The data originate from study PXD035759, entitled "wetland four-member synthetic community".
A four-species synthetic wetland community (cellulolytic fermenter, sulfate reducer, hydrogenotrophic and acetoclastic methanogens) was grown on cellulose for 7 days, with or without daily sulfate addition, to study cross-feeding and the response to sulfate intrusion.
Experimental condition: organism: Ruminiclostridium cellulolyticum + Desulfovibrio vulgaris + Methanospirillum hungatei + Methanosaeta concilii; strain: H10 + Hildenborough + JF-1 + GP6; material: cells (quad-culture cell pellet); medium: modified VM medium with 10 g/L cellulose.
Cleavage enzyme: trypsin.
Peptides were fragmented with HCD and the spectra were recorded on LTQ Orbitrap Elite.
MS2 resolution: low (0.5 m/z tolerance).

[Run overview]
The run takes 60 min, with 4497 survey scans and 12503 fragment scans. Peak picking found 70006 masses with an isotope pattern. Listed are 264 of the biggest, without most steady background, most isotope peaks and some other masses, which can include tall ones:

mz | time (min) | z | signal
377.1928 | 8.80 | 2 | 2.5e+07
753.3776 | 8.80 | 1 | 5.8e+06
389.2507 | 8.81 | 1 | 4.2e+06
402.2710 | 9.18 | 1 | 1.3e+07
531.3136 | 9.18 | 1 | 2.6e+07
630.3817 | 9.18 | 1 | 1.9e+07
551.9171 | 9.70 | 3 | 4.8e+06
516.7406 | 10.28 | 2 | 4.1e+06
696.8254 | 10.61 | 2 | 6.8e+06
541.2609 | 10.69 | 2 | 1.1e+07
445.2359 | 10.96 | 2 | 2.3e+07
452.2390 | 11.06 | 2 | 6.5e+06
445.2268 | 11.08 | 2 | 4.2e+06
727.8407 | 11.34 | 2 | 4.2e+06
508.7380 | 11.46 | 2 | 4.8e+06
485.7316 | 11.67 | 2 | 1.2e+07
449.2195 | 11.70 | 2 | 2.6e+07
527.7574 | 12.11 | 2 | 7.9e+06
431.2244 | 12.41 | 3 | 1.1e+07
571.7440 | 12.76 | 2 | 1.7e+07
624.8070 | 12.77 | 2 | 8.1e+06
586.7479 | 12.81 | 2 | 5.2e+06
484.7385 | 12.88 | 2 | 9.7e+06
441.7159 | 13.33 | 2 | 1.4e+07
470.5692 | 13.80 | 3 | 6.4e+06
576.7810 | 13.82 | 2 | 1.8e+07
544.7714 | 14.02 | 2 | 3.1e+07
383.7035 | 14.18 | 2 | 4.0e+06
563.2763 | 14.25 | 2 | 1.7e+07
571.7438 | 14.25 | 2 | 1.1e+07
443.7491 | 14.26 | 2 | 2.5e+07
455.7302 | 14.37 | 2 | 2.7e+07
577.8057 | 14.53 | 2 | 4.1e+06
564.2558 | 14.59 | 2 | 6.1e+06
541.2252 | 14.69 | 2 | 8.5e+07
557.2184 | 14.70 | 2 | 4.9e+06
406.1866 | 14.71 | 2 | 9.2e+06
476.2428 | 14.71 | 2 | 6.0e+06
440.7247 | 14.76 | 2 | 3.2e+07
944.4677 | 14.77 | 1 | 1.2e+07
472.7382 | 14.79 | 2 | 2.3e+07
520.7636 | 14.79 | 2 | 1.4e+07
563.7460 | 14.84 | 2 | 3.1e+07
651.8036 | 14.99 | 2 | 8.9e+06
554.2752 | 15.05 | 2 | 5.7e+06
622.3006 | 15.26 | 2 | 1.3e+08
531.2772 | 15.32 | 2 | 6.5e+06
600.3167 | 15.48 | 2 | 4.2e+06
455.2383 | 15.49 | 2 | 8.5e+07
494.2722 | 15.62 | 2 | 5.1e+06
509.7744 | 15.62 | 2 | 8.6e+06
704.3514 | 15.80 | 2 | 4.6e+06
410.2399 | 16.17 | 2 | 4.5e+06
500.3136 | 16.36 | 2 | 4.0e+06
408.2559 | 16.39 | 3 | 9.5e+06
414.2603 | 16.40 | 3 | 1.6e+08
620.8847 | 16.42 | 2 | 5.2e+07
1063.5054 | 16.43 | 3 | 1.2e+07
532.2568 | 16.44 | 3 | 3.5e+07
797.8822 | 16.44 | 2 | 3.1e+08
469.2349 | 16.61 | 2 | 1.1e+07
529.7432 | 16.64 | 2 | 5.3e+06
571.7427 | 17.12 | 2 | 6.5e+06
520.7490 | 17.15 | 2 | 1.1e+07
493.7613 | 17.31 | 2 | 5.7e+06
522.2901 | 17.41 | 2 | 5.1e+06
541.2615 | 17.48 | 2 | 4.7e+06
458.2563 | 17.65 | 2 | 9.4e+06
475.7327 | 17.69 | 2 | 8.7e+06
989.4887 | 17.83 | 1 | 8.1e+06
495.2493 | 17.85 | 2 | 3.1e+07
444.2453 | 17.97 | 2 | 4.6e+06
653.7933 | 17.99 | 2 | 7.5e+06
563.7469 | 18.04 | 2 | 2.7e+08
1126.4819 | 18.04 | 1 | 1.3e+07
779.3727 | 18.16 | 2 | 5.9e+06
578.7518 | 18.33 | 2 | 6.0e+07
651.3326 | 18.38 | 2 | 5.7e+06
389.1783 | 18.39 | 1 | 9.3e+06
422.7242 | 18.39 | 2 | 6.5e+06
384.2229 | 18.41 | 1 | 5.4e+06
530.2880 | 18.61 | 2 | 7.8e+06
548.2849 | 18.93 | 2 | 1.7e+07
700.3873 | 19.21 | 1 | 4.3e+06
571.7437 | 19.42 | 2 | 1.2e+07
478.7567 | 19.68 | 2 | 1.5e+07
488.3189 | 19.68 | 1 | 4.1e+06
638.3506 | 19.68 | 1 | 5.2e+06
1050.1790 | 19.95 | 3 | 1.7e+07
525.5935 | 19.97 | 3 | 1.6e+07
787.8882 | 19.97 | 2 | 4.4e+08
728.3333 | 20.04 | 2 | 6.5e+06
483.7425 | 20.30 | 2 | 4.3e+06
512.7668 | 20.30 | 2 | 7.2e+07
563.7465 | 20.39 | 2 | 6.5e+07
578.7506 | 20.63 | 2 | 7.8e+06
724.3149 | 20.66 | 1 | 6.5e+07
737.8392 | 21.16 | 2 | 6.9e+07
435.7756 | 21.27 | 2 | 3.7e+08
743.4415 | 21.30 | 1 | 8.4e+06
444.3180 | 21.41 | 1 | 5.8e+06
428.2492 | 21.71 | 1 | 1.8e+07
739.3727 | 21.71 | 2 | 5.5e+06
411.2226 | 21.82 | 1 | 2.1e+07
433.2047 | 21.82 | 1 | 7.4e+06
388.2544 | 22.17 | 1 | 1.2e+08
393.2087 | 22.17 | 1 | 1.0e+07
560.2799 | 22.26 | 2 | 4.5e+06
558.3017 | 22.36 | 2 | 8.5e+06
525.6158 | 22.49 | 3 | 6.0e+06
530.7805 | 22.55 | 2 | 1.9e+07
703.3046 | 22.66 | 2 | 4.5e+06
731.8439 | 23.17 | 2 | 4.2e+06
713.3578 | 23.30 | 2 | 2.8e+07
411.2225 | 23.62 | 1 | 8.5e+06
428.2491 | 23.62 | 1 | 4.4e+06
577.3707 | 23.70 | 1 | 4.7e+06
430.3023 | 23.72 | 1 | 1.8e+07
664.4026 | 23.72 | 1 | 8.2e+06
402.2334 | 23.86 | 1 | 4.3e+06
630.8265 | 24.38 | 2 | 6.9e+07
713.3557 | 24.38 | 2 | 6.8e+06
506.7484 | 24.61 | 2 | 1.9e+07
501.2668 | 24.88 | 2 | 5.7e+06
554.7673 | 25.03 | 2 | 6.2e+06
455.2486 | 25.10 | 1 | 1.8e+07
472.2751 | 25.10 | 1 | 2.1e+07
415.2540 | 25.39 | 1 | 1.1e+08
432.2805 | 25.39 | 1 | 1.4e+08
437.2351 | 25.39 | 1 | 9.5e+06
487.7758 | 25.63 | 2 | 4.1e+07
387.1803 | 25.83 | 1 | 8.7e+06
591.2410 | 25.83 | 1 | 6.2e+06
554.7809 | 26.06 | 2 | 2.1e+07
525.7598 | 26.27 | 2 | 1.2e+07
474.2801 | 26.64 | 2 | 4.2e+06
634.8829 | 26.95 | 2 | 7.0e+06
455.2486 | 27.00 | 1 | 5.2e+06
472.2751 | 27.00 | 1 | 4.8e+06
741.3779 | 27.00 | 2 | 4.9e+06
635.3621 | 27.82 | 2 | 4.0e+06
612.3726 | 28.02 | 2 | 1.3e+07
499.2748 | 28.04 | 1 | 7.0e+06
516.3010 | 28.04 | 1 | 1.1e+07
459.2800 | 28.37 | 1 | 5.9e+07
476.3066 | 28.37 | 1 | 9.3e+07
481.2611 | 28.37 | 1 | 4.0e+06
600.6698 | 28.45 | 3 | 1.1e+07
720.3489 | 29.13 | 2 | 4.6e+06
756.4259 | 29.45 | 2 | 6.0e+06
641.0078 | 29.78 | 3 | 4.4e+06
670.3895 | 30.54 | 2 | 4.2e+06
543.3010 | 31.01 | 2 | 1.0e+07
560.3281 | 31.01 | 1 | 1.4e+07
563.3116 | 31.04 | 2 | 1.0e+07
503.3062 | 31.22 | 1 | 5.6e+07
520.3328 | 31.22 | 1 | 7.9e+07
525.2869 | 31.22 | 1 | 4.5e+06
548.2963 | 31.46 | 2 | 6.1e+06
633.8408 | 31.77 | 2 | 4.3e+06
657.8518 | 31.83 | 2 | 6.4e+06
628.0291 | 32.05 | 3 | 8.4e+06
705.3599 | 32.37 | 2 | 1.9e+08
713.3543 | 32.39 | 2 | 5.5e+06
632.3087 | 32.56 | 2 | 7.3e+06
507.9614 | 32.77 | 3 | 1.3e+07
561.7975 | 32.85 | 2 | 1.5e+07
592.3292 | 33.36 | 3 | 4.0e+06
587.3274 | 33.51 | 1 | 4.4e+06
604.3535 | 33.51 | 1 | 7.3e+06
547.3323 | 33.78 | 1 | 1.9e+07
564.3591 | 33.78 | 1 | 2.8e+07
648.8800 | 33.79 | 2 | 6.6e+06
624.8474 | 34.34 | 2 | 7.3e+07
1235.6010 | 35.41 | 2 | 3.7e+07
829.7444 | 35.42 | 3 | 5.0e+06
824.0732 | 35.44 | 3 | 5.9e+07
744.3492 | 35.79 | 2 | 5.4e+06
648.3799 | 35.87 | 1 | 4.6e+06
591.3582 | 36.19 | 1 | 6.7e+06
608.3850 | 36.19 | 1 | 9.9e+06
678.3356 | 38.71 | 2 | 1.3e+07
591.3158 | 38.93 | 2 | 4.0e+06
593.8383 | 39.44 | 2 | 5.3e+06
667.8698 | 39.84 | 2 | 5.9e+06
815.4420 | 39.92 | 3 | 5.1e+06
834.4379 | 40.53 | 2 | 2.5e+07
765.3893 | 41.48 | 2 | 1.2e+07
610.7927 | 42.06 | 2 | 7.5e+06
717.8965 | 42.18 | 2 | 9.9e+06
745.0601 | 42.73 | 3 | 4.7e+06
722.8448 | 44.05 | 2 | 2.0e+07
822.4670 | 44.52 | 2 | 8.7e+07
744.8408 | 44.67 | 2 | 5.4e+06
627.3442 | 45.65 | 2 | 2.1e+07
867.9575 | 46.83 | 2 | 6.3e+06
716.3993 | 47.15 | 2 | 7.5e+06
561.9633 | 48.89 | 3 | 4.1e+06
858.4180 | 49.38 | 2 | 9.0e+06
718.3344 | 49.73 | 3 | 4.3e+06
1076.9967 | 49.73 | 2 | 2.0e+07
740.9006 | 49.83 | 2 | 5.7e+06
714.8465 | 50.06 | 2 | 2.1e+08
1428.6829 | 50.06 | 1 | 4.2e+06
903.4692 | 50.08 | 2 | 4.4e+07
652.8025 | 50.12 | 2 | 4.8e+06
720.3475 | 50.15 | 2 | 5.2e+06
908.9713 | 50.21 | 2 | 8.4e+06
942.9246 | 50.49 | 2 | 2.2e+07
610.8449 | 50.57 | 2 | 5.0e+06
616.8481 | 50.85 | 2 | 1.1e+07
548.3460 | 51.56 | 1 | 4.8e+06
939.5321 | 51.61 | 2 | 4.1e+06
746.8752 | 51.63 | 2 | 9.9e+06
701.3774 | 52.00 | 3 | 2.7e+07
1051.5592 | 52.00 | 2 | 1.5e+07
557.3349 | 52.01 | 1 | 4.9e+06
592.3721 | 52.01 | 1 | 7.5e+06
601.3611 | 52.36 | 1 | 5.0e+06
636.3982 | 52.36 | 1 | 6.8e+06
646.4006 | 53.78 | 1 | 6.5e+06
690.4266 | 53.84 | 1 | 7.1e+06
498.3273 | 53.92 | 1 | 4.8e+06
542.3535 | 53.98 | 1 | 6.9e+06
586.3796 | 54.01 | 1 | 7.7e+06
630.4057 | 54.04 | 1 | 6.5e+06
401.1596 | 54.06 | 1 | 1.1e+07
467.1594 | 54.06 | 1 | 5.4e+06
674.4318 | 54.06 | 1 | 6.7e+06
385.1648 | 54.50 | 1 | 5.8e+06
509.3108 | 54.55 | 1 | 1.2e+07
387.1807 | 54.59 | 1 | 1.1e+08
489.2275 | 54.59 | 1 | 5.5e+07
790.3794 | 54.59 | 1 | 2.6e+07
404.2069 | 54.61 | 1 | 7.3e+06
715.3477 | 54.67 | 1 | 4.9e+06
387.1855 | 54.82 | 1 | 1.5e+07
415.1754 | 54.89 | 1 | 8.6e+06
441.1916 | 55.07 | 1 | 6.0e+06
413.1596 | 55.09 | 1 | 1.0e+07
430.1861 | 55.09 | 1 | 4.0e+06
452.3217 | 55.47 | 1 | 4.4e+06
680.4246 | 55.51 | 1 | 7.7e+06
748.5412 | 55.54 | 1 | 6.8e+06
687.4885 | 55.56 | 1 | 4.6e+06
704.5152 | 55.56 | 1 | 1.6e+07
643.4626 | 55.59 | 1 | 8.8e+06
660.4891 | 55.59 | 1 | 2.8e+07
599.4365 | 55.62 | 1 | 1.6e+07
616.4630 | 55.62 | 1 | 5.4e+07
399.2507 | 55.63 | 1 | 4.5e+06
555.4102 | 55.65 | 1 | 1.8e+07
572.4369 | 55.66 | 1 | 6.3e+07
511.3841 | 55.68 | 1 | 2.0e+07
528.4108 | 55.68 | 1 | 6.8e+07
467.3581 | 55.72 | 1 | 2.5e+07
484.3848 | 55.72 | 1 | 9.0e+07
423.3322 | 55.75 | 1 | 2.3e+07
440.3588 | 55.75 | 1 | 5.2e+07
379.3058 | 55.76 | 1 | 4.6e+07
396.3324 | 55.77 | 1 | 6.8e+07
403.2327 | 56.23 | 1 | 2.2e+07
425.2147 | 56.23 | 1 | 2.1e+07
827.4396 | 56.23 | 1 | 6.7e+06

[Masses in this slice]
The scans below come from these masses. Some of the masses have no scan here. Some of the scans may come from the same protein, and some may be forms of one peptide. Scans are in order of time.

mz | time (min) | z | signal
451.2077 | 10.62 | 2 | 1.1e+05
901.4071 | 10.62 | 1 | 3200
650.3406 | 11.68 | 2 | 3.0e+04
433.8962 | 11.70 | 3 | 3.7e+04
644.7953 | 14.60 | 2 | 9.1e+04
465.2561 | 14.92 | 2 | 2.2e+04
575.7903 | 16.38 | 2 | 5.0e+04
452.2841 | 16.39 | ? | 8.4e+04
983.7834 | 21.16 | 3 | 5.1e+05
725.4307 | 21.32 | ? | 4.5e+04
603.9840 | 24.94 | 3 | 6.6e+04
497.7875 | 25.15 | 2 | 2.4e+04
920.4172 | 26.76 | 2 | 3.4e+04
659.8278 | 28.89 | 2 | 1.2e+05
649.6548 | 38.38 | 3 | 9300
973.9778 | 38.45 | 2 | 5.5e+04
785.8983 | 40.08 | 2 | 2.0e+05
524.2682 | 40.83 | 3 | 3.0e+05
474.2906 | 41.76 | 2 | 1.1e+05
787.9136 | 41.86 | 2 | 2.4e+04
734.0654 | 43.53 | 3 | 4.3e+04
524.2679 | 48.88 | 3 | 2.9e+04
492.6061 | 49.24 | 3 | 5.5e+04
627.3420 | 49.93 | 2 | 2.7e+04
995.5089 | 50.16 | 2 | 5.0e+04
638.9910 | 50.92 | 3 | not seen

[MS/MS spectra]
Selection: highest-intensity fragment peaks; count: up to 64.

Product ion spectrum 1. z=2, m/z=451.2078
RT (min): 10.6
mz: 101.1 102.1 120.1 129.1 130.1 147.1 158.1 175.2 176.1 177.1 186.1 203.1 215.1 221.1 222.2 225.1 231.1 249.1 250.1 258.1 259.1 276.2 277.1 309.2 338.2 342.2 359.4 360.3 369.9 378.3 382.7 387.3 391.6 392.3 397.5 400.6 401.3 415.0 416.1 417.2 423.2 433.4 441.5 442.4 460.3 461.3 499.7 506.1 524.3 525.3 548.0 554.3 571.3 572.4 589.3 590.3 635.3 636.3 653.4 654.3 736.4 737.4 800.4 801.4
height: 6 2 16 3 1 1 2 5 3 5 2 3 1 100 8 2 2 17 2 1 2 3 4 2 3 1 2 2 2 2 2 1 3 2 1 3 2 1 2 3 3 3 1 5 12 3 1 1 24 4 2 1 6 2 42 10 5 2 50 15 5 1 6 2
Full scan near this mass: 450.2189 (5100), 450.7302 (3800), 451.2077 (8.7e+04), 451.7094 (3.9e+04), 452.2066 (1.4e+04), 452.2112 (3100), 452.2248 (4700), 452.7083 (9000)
Fragment annotation:
immonium F	120.1
y1-17	158.1
y1	175.2
a2	221.1
b2-18	231.1
b2	249.1
y2	276.2
b3-18	360.3
b3	378.3
y3	423.2
y4	524.3
y4 isotope	525.3
y5-18	635.3
y5	653.4
y5 isotope	654.3
y6	800.4
y6 isotope	801.4
Suggested sequence: TFETM(ox)TR
Probability: 0.99
Source protein: Phospho-2-dehydro-3-deoxyheptonate aldolase (Ccel_2071, B8I3Y3)

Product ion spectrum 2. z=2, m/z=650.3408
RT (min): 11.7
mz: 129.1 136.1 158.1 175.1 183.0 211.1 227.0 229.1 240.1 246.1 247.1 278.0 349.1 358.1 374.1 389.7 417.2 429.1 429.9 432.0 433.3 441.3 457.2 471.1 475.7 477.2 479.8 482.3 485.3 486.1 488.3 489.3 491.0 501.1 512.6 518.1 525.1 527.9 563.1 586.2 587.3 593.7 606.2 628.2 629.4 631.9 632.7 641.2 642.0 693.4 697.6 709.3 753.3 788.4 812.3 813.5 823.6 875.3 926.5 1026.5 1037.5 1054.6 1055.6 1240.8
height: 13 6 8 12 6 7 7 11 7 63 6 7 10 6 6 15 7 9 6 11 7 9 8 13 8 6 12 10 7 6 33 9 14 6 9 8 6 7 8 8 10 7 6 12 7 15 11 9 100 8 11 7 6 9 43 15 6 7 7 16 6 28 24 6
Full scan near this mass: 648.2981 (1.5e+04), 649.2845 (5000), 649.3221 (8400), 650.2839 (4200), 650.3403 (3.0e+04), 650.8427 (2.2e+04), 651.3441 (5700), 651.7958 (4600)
Fragment annotation:
a1	129.1
y1-17	158.1
y1	175.1
b2-17	211.1
y2-17	229.1
y2	246.1
y3-17	358.1
y4	488.3
y4 isotope	489.3
precursor-18^2	641.2
y7	788.4
b8	812.3
b8 isotope	813.5
b10-17	1037.5
b10	1054.6
Suggested sequence: RAVANGQDLEAR
Probability: 0.90
Source protein: Alcohol dehydrogenase, iron-containing (DVU_2405, Q729E6, Nitratidesulfovibrio vulgaris)

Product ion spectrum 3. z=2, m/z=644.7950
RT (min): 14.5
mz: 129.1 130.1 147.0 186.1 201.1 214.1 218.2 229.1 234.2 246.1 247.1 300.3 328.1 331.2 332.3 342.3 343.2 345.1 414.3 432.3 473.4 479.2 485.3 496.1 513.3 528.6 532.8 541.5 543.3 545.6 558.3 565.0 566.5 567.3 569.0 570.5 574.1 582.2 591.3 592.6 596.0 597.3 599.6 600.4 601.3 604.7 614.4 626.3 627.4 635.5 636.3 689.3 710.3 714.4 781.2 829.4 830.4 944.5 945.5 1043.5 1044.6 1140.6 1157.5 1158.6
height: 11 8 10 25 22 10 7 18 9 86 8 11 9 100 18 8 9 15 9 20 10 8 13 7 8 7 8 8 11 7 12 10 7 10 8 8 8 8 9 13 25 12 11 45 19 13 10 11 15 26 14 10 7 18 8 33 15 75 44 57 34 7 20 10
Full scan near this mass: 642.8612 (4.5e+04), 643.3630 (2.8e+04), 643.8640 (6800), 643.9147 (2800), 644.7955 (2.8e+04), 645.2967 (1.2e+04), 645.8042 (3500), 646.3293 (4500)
Fragment annotation:
y1-18	129.1
y1	147.0
a2	218.2
b2-17	229.1
y2	234.2
b2	246.1
b3-17	328.1
y3	331.2
b3	345.1
y4-18	414.3
y4	432.3
y5-18	485.3
b5-17	558.3
y11-18^2	570.5
y6	600.4
y6 isotope	601.3
b6	689.3
y7	714.4
y8	829.4
y8 isotope	830.4
y9	944.5
y9 isotope	945.5
y10	1043.5
y10 isotope	1044.6
y11-17	1140.6
y11	1157.5
y11 isotope	1158.6
Suggested sequence: MNVDDNPATPSK
Probability: 0.99
Source protein: Thioredoxin (trx, Q72B01, Nitratidesulfovibrio vulgaris)

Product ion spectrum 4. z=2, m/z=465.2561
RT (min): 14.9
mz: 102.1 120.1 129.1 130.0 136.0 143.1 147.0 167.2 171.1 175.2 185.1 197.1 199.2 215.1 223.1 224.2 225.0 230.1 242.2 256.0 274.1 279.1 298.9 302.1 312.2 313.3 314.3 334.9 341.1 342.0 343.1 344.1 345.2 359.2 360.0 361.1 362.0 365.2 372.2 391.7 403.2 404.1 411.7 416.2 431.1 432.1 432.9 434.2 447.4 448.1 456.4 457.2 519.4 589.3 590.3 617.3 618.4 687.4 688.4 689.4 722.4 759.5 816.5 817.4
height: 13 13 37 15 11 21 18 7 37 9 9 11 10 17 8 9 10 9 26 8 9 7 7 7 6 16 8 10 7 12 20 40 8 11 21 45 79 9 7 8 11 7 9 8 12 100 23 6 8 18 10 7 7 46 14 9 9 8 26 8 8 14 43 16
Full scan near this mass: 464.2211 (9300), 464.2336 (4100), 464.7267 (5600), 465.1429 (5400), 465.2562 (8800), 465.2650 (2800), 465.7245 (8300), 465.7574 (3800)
Fragment annotation:
a2	143.1
b2	171.1
y1	175.2
b3-18	224.2
b3	242.2
y2	274.1
a4	313.3
b4	341.1
y3	403.2
precursor-18^2	456.4
y5	589.3
y5 isotope	590.3
y6	688.4
y6 isotope	689.4
y7	759.5
y8	816.5
y8 isotope	817.4
Suggested sequence: IGAVGEEVR
Probability: 0.99
Source protein: Cation ABC transporter, periplasmic binding protein (DVU_0102, Q72FW1, Nitratidesulfovibrio vulgaris)

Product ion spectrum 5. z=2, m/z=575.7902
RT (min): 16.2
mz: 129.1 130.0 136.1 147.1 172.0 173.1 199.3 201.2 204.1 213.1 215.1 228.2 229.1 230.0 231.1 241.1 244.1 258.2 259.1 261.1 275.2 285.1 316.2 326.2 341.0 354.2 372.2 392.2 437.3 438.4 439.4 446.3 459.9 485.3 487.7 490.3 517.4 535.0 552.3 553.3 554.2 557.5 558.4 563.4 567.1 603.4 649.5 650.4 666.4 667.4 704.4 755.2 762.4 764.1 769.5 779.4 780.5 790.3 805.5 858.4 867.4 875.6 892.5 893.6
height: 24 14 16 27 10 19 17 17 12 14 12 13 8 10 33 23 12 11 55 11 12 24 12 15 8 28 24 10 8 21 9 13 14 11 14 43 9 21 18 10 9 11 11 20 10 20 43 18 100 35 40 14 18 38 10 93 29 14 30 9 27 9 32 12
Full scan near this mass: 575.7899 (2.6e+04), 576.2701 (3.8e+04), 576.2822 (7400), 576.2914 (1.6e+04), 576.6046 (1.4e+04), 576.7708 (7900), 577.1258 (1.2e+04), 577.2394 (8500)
Fragment annotation:
y1-18	129.1
immonium Y	136.1
y1	147.1
a2	231.1
b2-18	241.1
y2-17	258.2
b2	259.1
y2	275.2
b3-18	354.2
b3	372.2
y3	438.4
b4	485.3
y4	552.3
precursor-18^2	567.1
y5	666.4
y5 isotope	667.4
y6-17	762.4
y6	779.4
y6 isotope	780.5
b7-18	858.4
y7	892.5
y7 isotope	893.6
Suggested sequence: EEIINNYQK
Probability: 0.99
Source protein: FliB family protein (Ccel_0103, B8I4D7)

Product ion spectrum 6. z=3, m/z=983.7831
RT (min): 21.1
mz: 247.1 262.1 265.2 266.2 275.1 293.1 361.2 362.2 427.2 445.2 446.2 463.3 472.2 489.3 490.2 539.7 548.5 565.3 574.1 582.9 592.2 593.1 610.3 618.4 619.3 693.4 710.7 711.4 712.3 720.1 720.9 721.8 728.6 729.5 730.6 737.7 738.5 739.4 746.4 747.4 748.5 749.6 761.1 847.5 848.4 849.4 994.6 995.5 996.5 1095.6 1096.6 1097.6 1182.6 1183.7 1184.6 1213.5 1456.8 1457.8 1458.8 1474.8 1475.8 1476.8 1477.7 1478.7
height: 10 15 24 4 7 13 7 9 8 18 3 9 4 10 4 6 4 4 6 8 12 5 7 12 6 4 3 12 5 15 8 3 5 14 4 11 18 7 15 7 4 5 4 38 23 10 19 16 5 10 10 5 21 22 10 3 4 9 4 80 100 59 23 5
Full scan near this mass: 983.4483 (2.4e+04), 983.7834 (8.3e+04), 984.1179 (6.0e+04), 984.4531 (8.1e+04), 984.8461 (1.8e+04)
Fragment annotation: no assignments
Suggested sequence: no reliable match

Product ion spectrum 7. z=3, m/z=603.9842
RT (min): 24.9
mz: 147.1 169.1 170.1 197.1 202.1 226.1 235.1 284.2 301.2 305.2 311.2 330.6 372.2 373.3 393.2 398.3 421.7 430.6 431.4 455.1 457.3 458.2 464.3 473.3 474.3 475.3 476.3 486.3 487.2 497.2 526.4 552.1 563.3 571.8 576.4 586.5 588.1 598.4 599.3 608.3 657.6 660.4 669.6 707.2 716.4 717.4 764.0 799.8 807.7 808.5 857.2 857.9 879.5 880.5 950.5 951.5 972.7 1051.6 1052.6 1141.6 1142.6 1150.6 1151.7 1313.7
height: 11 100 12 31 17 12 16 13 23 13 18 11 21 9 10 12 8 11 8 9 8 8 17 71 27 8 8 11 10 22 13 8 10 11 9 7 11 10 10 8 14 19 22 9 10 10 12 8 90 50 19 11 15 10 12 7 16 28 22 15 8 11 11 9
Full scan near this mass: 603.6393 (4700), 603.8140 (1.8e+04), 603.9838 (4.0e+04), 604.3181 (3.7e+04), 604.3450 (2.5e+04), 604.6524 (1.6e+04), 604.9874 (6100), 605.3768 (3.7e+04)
Fragment annotation:
y1	147.1
a2	169.1
b2	197.1
b3	284.2
y3	305.2
b4	398.3
b8-18^2	421.7
b9-18^2	457.3
y5	473.3
y5 isotope	474.3
b5	497.2
y10^2	526.4
y16^3	571.8
y12^2	657.6
b6	660.4
b12^2	669.6
y7	716.4
y14^2	764.0
y15^2	807.7
y16^2	857.2
y8	879.5
y8 isotope	880.5
y9	950.5
y9 isotope	951.5
y10	1051.6
y10 isotope	1052.6
y11	1150.6
y12	1313.7
Suggested sequence: PVSNVYVTAYKDPATGK
Probability: 0.99
Source protein: cellulase (Ccel_0649, B8I7A6)

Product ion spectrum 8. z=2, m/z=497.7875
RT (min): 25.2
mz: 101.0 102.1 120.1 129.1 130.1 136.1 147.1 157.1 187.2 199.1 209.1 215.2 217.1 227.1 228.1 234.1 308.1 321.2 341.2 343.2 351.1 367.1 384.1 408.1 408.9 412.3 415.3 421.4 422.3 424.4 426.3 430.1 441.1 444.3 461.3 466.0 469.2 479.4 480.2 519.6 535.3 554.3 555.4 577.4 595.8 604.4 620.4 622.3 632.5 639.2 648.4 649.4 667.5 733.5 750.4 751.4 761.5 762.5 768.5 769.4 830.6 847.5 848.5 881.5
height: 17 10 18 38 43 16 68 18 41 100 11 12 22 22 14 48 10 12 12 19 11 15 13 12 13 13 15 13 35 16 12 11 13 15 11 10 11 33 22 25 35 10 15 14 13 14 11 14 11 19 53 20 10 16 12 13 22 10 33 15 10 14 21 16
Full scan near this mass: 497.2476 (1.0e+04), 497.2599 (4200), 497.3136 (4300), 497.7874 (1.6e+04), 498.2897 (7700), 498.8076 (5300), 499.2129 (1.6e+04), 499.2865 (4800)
Fragment annotation:
y1-18	129.1
y1-17	130.1
y1	147.1
a2	199.1
b2-18	209.1
y2-17	217.1
b2	227.1
y2	234.1
b3	341.2
b4-18	422.3
y5	555.4
b5	577.4
b6	648.4
b6 isotope	649.4
y7-18	750.4
y7-17	751.4
b7	761.5
b7 isotope	762.5
y7	768.5
y7 isotope	769.4
b8-18	830.6
b8	848.5
y8	881.5
Suggested sequence: LLNVHAISQ
Probability: 0.99
Source protein: Phospho-2-dehydro-3-deoxyheptonate aldolase (Ccel_2071, B8I3Y3)

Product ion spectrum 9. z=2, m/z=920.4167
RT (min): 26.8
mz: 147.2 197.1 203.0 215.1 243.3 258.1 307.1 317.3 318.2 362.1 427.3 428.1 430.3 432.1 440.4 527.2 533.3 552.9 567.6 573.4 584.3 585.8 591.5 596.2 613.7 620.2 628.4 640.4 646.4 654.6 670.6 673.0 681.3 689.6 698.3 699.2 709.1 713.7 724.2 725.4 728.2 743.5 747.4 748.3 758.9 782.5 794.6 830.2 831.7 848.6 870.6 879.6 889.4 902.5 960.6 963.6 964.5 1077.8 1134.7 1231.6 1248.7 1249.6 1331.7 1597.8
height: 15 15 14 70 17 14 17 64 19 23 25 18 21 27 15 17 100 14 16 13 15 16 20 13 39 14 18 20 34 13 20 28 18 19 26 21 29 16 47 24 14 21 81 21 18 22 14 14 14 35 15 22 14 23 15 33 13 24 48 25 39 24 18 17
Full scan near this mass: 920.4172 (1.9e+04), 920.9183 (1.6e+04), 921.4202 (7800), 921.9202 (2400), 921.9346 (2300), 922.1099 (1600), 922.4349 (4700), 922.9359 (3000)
Fragment annotation:
y1	147.2
a2	215.1
b2	243.3
y3	317.3
b4-18	427.3
y4	432.1
y5	533.3
y6-18	628.4
y6	646.4
y7	747.4
y7 isotope	748.3
y8	848.6
y9	963.6
y9 isotope	964.5
y10	1077.8
y11	1134.7
y12-17	1231.6
y12	1248.7
y12 isotope	1249.6
y15	1597.8
Suggested sequence: EISDM(ox)NGNDTTITDGLK
Probability: 0.99
Source protein: cellulase (Ccel_0649, B8I7A6)

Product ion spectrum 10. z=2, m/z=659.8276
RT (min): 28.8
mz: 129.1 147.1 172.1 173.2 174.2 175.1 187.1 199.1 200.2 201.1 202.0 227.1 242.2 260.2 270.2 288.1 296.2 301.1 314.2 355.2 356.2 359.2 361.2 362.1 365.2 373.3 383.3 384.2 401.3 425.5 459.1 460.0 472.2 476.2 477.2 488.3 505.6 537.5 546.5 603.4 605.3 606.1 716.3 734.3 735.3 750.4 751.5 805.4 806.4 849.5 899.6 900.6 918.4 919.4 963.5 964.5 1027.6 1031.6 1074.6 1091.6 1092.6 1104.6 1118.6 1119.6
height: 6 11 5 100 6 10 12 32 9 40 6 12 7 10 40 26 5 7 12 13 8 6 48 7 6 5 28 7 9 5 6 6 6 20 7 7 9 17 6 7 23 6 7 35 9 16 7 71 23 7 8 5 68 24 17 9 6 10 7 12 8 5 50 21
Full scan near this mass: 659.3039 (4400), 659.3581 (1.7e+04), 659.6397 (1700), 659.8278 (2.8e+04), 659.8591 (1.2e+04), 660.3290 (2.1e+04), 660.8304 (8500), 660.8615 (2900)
Fragment annotation:
a2	173.2
y1	175.1
b2	201.1
a3	260.2
b3-18	270.2
b3	288.1
y3	361.2
y3 isotope	362.1
a4	373.3
b4-18	383.3
b4	401.3
y4	476.2
y4 isotope	477.2
y5	605.3
y5 isotope	606.1
y6-18	716.3
y6	734.3
y6 isotope	735.3
y7	805.4
y7 isotope	806.4
y8	918.4
y8 isotope	919.4
y9	1031.6
y10	1118.6
y10 isotope	1119.6
Suggested sequence: SISILAEEN(deam)GER
Probability: 0.98
Source protein: Transcriptional regulator, AbrB family (Ccel_3088, B8I054)

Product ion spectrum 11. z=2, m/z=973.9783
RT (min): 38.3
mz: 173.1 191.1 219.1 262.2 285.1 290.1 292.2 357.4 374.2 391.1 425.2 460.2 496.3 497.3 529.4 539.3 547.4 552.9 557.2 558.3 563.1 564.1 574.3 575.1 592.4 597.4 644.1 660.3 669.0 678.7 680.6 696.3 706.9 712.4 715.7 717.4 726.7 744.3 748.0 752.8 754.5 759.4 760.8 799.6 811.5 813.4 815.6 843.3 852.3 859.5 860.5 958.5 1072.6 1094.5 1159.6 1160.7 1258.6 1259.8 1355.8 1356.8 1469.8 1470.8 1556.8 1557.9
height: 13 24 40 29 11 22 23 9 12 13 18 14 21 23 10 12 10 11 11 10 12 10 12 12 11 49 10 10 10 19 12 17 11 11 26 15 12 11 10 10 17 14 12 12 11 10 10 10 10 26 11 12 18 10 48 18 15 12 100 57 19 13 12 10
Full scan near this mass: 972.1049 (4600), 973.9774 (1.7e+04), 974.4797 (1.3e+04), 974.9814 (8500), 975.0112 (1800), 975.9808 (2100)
Fragment annotation:
a2	191.1
b2	219.1
y2 or a3	262.2
b3	290.1
b4	391.1
y3	425.2
b5-18	460.2
y4	496.3
b6-18	574.3
b6	592.4
y5	597.4
y6	696.3
y7	859.5
y7 isotope	860.5
y8	958.5
y9	1072.6
y10	1159.6
y10 isotope	1160.7
y11	1258.6
y11 isotope	1259.8
y12	1355.8
y12 isotope	1356.8
y13	1469.8
y13 isotope	1470.8
y14	1556.8
y14 isotope	1557.9
Suggested sequence: FAATSNPVSNVYVTAYKD
Probability: 0.99
Source protein: cellulase (Ccel_0649, B8I7A6)

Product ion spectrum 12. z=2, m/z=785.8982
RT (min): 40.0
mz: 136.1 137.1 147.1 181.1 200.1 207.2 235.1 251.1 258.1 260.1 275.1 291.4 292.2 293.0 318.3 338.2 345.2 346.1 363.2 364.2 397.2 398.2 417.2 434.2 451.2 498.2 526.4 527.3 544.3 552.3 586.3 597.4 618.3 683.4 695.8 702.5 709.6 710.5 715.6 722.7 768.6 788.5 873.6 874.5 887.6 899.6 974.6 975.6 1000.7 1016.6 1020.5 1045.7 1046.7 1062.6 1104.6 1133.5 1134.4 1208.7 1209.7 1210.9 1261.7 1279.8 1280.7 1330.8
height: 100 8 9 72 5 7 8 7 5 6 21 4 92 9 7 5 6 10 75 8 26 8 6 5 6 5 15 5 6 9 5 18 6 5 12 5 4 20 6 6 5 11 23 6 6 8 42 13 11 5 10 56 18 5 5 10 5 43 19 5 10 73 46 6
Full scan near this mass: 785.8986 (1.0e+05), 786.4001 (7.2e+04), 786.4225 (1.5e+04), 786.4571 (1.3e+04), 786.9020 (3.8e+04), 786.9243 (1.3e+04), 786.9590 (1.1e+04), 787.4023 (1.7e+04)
Fragment annotation:
y1	147.1
b2-17	275.1
b2	292.2
b3-18	345.2
b3-17	346.1
b3	363.2
b3 isotope	364.2
y3	397.2
y3 isotope	398.2
y4 or b4	526.4
b5 or y5	597.4
y6	710.5
y7	873.6
y7 isotope	874.5
y8	974.6
y8 isotope	975.6
y9	1045.7
y9 isotope	1046.7
y10	1208.7
y10 isotope	1209.7
y11-18	1261.7
y11	1279.8
y11 isotope	1280.7
Suggested sequence: YQAYATYLAEHIK
Probability: 0.99
Source protein: cellulase (Ccel_0649, B8I7A6)

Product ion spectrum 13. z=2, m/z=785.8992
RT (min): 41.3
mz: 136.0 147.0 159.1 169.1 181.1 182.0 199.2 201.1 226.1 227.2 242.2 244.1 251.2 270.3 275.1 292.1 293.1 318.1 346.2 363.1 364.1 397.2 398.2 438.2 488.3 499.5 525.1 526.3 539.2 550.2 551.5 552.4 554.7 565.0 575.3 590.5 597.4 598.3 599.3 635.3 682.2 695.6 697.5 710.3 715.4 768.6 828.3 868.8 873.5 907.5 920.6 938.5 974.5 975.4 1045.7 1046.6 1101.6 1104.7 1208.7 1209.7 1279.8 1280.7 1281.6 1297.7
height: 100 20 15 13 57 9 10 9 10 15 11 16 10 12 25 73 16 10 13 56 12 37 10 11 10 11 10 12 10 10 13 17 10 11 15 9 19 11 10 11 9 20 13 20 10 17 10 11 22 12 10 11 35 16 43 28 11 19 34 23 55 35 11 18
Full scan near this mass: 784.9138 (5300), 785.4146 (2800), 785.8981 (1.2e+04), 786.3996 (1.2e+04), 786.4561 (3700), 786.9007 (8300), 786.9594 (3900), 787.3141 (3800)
Same precursor as scan 12. The peaks in common include scan 12's y1, y3, y6, y7, y8, y9, y10 and y11.
Fragment annotation:
y1	147.0
y2-18	242.2
b2-17	275.1
b2	292.1
b3-17	346.2
b3	363.1
b3 isotope	364.1
y3	397.2
y3 isotope	398.2
y4 or b4	526.3
y5 or b5	597.4
y6	710.3
y7	873.5
y8	974.5
y8 isotope	975.4
y9	1045.7
y9 isotope	1046.6
y10	1208.7
y10 isotope	1209.7
y11	1279.8
y11 isotope	1280.7
Suggested sequence: YQAYATYLAEHIK
Probability: 0.99
Source protein: cellulase (Ccel_0649, B8I7A6)

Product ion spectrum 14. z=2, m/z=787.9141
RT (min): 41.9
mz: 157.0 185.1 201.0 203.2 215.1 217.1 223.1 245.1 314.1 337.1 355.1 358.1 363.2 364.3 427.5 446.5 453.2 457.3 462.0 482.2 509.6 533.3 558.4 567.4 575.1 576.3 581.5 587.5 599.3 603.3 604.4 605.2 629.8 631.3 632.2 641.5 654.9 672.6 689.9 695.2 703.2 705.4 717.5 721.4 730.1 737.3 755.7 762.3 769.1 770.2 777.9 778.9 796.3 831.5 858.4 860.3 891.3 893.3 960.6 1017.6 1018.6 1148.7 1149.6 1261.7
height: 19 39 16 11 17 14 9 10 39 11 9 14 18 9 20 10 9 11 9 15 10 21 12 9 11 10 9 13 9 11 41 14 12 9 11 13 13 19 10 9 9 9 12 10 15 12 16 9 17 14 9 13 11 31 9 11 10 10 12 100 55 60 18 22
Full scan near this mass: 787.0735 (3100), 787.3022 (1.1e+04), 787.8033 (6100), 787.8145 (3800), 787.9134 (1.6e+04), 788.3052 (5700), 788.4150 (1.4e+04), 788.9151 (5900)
Fragment annotation:
b2	185.1
b3	314.1
y3	363.2
y5	533.3
b5	558.4
y6	604.4
y6 isotope	605.2
y12^2	631.3
y7	717.5
precursor-18^2	778.9
y8	831.5
b8	858.4
y9	960.6
y10	1017.6
y10 isotope	1018.6
y11	1148.7
y11 isotope	1149.6
y12	1261.7
Suggested sequence: IAQ(deam)LMGENIAGLSTR
Probability: 0.99
Source protein: Alcohol dehydrogenase, iron-containing (DVU_2405, Q729E6, Nitratidesulfovibrio vulgaris)

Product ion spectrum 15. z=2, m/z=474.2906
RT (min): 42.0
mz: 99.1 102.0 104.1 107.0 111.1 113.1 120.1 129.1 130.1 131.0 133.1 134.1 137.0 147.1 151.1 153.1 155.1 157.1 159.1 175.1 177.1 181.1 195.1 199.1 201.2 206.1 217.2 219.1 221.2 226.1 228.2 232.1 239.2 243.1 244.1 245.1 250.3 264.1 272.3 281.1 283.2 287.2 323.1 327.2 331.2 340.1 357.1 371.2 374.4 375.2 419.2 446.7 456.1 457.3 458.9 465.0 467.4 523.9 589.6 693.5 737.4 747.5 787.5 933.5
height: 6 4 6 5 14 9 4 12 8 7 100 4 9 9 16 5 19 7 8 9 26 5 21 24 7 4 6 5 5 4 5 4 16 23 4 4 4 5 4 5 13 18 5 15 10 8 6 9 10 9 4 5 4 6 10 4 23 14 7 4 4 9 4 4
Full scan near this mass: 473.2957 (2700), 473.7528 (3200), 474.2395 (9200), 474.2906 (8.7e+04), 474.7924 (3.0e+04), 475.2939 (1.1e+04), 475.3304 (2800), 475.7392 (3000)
Fragment annotation: no assignments
Suggested sequence: unassigned

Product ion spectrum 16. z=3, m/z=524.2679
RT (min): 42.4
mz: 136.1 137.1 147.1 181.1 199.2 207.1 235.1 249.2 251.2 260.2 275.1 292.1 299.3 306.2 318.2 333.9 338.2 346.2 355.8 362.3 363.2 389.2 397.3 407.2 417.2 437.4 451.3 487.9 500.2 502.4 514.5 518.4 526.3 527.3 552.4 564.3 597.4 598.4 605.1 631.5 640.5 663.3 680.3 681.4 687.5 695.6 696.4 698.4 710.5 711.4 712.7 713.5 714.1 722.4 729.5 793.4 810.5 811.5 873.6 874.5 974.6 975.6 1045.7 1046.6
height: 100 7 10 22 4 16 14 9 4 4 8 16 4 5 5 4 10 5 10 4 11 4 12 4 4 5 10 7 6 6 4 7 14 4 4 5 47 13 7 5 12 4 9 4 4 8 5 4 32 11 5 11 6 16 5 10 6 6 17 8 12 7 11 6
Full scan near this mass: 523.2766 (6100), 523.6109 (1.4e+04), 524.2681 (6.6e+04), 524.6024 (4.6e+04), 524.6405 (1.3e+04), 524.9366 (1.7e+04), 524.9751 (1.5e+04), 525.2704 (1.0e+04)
Same neutral mass as scan 12, in a different charge state, but 2 min later. Shared peaks include that scan's b2, b3, y1, y3, y6, y7 and y9.
Fragment annotation:
immonium Y	136.1
y1	147.1
y3^2	199.2
y2	260.2
b2-17	275.1
b2	292.1
b3-17	346.2
y6^2	355.8
b3	363.2
y3	397.3
y7^2	437.4
y4	526.3
y4 isotope	527.3
y5	597.4
y5 isotope	598.4
y10^2	605.1
y11^2	640.5
b6-18	680.3
y12-18^2	695.6
b6	698.4
y6	710.5
y6 isotope	711.4
y7	873.6
y7 isotope	874.5
y8 or b8	974.6
y9	1045.7
y9 isotope	1046.6
Suggested sequence: YQAYATYLAEHIK
Probability: 0.99
Source protein: cellulase (Ccel_0649, B8I7A6)

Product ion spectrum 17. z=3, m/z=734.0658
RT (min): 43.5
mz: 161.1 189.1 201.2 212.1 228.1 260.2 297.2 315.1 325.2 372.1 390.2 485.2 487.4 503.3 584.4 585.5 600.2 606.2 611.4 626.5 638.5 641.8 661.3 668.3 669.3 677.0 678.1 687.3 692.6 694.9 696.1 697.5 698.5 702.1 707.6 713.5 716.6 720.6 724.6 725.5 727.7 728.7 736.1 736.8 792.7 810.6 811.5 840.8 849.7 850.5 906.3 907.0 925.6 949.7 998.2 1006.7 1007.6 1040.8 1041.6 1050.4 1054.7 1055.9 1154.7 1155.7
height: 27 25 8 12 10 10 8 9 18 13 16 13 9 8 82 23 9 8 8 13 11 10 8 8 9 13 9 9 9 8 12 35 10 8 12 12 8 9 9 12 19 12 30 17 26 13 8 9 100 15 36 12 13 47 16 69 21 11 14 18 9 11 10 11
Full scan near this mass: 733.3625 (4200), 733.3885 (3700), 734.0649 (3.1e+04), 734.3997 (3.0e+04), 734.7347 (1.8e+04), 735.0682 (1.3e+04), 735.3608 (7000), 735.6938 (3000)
Fragment annotation:
a2	161.1
b2	189.1
y2	260.2
b4	390.2
y4	487.4
b5	503.3
y5	584.4
y5 isotope	585.5
b12^2	638.5
y11^2	641.8
y12^2	692.6
b13^2	696.1
y6	697.5
y6 isotope	698.5
y13^2	736.1
y14^2 or y7-18	792.7
y7	810.6
y7 isotope	811.5
y15^2	849.7
y16^2	906.3
y8	925.6
y17^2	949.7
y18^2	1006.7
y19^2	1050.4
y10	1154.7
Suggested sequence: TSNSINISTKNDDIIPNIIK
Probability: 0.99
Source protein: Peptidase S1 and S6 chymotrypsin/Hap (Ccel_1719, B8I2S7)

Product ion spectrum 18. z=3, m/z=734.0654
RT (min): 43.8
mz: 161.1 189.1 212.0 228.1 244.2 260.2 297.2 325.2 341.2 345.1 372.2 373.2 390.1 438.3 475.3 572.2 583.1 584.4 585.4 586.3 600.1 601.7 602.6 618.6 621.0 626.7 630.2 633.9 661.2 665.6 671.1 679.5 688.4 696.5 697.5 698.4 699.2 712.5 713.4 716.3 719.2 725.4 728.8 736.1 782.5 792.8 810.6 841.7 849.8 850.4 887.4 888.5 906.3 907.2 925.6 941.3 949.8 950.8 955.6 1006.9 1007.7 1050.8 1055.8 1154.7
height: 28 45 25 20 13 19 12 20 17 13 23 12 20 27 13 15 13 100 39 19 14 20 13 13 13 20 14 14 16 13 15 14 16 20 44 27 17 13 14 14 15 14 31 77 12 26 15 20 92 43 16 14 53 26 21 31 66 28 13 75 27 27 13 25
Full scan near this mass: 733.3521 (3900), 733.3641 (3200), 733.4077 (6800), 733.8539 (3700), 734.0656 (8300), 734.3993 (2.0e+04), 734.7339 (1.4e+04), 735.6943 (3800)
Same precursor as scan 17 and at about the same time. The peaks in common include that scan's y7, y8, y10, y13^2, y15^2, y16^2, y17^2 and y18^2.
Fragment annotation:
a2	161.1
b2	189.1
y4^2	244.2
y2	260.2
b4-18	372.2
b4	390.1
y5	584.4
y5 isotope	585.4
y6-18	679.5
y6	697.5
b7-18	712.5
y13^2	736.1
y14^2	792.8
y7	810.6
y15^2	849.8
y16^2	906.3
y8	925.6
y17^2	949.8
y18^2	1006.9
y10	1154.7
Suggested sequence: TSNSINISTKNDDIIPNIIK
Probability: 0.99
Source protein: Peptidase S1 and S6 chymotrypsin/Hap (Ccel_1719, B8I2S7)

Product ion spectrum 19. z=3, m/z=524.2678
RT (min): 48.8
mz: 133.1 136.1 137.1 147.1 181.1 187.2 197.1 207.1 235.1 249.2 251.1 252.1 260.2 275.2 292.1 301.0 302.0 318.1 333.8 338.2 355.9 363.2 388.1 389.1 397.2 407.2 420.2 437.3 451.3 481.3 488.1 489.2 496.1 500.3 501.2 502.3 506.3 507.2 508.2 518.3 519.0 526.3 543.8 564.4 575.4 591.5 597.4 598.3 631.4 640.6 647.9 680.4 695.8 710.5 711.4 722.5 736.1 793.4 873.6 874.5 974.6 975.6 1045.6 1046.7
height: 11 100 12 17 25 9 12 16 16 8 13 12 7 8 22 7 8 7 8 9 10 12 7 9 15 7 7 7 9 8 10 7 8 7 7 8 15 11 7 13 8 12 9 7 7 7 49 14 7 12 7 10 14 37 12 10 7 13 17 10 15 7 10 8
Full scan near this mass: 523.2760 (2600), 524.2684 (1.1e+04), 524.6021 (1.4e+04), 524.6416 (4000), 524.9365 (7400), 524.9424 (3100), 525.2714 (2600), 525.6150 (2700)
Same neutral mass as scan 12, in a different charge state, but 9 min later. Shared peaks include that scan's b2, b3, y1, y3, y6 and y7.
Fragment annotation:
immonium Y	136.1
y1	147.1
y2	260.2
b2-17	275.2
b2	292.1
y6^2	355.9
b3	363.2
y3	397.2
y7^2	437.3
y8^2 or b8^2	488.1
precursor-18^3	518.3
b4 or y4	526.3
y5	597.4
y5 isotope	598.3
y11-18^2	631.4
y11^2	640.6
b6-18	680.4
y6	710.5
y6 isotope	711.4
y7	873.6
y7 isotope	874.5
y8 or b8	974.6
y9 or b9	1045.6
Suggested sequence: YQAYATYLAEHIK
Probability: 0.99
Source protein: cellulase (Ccel_0649, B8I7A6)

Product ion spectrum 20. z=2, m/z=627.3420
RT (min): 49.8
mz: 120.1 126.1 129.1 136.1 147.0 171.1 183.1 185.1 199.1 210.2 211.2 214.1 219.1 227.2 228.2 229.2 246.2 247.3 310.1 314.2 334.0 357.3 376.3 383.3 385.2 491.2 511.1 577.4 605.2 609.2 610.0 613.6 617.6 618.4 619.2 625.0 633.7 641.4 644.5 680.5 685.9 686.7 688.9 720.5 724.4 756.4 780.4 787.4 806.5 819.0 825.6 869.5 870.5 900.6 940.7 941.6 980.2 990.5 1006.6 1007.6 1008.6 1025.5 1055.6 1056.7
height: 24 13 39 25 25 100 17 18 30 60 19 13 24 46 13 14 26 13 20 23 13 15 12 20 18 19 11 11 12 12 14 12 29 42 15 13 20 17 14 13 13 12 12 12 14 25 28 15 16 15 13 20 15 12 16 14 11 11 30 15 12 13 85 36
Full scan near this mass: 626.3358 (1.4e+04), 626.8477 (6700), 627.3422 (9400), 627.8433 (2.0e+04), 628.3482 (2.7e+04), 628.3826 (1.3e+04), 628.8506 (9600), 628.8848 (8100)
Fragment annotation:
immonium F	120.1
y1-18	129.1
immonium Y	136.1
y1	147.0
a2	171.1
b2	199.1
y2	310.1
b3	314.2
a4	357.3
b4	385.2
precursor-18^2	618.4
y5	641.4
y6	756.4
y7	869.5
y8	940.7
y9	1055.6
y9 isotope	1056.7
Suggested sequence: VVDAIDFALYK
Probability: 0.99
Source protein: cellulase (Ccel_0649, B8I7A6)

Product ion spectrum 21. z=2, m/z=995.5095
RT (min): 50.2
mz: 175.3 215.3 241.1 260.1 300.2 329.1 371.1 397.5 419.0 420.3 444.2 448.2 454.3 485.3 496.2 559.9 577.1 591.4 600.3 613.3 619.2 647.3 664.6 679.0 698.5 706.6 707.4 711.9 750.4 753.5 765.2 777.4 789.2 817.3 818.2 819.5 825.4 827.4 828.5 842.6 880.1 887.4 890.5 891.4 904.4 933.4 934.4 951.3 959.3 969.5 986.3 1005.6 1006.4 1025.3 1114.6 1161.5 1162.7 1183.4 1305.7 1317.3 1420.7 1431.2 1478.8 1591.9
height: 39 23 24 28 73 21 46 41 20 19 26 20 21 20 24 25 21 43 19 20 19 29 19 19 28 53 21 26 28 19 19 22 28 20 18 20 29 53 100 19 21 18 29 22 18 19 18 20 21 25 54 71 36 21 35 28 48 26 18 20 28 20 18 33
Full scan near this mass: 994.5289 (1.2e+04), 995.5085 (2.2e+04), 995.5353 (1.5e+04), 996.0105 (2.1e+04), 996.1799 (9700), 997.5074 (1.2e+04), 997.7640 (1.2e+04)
Fragment annotation:
y2	260.1
b3	300.2
a4	371.1
y4	444.2
a5	485.3
b5-17	496.2
y5	591.4
y6	706.6
y7	819.5
y8	890.5
precursor-18^2	986.3
y9	1005.6
y9 isotope	1006.4
y12	1305.7
y13	1420.7
y15	1591.9
Suggested sequence: LADVNGDNSVDAIDFALIK
Probability: 0.99
Source protein: cellulase (Ccel_0649, B8I7A6)

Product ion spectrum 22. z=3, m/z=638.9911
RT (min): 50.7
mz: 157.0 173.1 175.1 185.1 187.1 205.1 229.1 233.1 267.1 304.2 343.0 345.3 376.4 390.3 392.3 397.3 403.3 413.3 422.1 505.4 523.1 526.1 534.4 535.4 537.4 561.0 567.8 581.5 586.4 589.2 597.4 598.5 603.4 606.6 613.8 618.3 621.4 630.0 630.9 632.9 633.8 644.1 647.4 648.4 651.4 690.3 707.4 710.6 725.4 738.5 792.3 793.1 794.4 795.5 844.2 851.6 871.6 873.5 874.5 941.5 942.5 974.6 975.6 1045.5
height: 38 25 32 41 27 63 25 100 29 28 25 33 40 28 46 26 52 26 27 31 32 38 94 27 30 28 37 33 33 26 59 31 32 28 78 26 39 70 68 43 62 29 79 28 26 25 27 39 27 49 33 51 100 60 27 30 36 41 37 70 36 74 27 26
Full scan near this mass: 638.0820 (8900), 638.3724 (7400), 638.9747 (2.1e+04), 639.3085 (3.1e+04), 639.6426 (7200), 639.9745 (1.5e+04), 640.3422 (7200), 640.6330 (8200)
Relative to scan 13, the neutral mass is about 344.17 Da heavier. Recurring here: that scan's y3, y6, y7, y8 and y9. Moved by the same mass: scan 13's b3 to 707.4 (b6 here).
Fragment annotation:
b3^2	173.1
y3	397.3
y5	597.4
b10^2	603.4
b5-18	618.3
b6-17	690.3
b6	707.4
y6	710.6
y7	873.5
b8	941.5
b8 isotope	942.5
y8	974.6
y8 isotope	975.6
y9	1045.5
Suggested sequence: TDKYQAYATYLAEHIK
Probability: 0.99
Source protein: cellulase (Ccel_0649, B8I7A6)

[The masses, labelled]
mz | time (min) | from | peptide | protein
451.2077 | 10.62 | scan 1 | TFETM(ox)TR | Phospho-2-dehydro-3-deoxyheptonate aldolase (B8I3Y3)
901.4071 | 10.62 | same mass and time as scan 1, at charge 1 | TFETM(ox)TR | Phospho-2-dehydro-3-deoxyheptonate aldolase (B8I3Y3)
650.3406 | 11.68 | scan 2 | RAVANGQDLEAR | Alcohol dehydrogenase, iron-containing (Q729E6)
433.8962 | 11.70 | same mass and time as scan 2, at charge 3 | RAVANGQDLEAR | Alcohol dehydrogenase, iron-containing (Q729E6)
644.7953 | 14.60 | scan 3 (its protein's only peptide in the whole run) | MNVDDNPATPSK | trx (rests on one peptide)
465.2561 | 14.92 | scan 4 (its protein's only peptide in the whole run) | IGAVGEEVR | Cation ABC transporter, periplasmic binding protein (Q72FW1) (rests on one peptide)
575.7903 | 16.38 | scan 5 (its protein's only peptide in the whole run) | EEIINNYQK | FliB family protein (B8I4D7) (rests on one peptide)
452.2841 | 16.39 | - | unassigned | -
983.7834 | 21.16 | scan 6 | unassigned | -
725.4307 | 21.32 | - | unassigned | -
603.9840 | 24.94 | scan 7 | PVSNVYVTAYKDPATGK | cellulase (B8I7A6)
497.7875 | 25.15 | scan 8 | LLNVHAISQ | Phospho-2-dehydro-3-deoxyheptonate aldolase (B8I3Y3)
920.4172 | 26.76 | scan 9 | EISDM(ox)NGNDTTITDGLK | cellulase (B8I7A6)
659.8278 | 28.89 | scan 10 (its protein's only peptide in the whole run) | SISILAEEN(deam)GER | Transcriptional regulator, AbrB family (B8I054) (rests on one peptide)
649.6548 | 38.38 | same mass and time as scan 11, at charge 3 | FAATSNPVSNVYVTAYKD | cellulase (B8I7A6)
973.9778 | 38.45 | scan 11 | FAATSNPVSNVYVTAYKD | cellulase (B8I7A6)
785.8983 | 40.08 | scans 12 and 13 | YQAYATYLAEHIK | cellulase (B8I7A6)
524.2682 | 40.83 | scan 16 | YQAYATYLAEHIK | cellulase (B8I7A6)
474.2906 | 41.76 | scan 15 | unassigned | -
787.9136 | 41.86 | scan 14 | IAQ(deam)LMGENIAGLSTR | Alcohol dehydrogenase, iron-containing (Q729E6)
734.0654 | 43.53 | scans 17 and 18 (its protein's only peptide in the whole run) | TSNSINISTKNDDIIPNIIK | Peptidase S1 and S6 chymotrypsin/Hap (B8I2S7) (rests on one peptide)
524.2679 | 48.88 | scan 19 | YQAYATYLAEHIK | cellulase (B8I7A6)
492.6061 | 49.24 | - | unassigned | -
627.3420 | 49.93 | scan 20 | VVDAIDFALYK | cellulase (B8I7A6)
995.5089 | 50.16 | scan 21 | LADVNGDNSVDAIDFALIK | cellulase (B8I7A6)
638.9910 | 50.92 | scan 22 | TDKYQAYATYLAEHIK | cellulase (B8I7A6)

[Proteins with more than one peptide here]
- Scans 1 and 8: 2 peptides of Phospho-2-dehydro-3-deoxyheptonate aldolase (Ccel_2071, B8I3Y3). These scans cover residues 47-55 and 241-247 of its 337 residues.
- Scans 2 and 14: 2 peptides of Alcohol dehydrogenase, iron-containing (DVU_2405, Q729E6, Nitratidesulfovibrio vulgaris). These scans cover residues 233-244 and 307-321 of its 393 residues.
- Scans 7, 9, 11, 12, 13, 16, 19, 20, 21 and 22: 7 peptides of cellulase (Ccel_0649, B8I7A6). These scans cover residues 162-177, 288-304, 370-392, 474-484 and 502-520 of its 532 residues.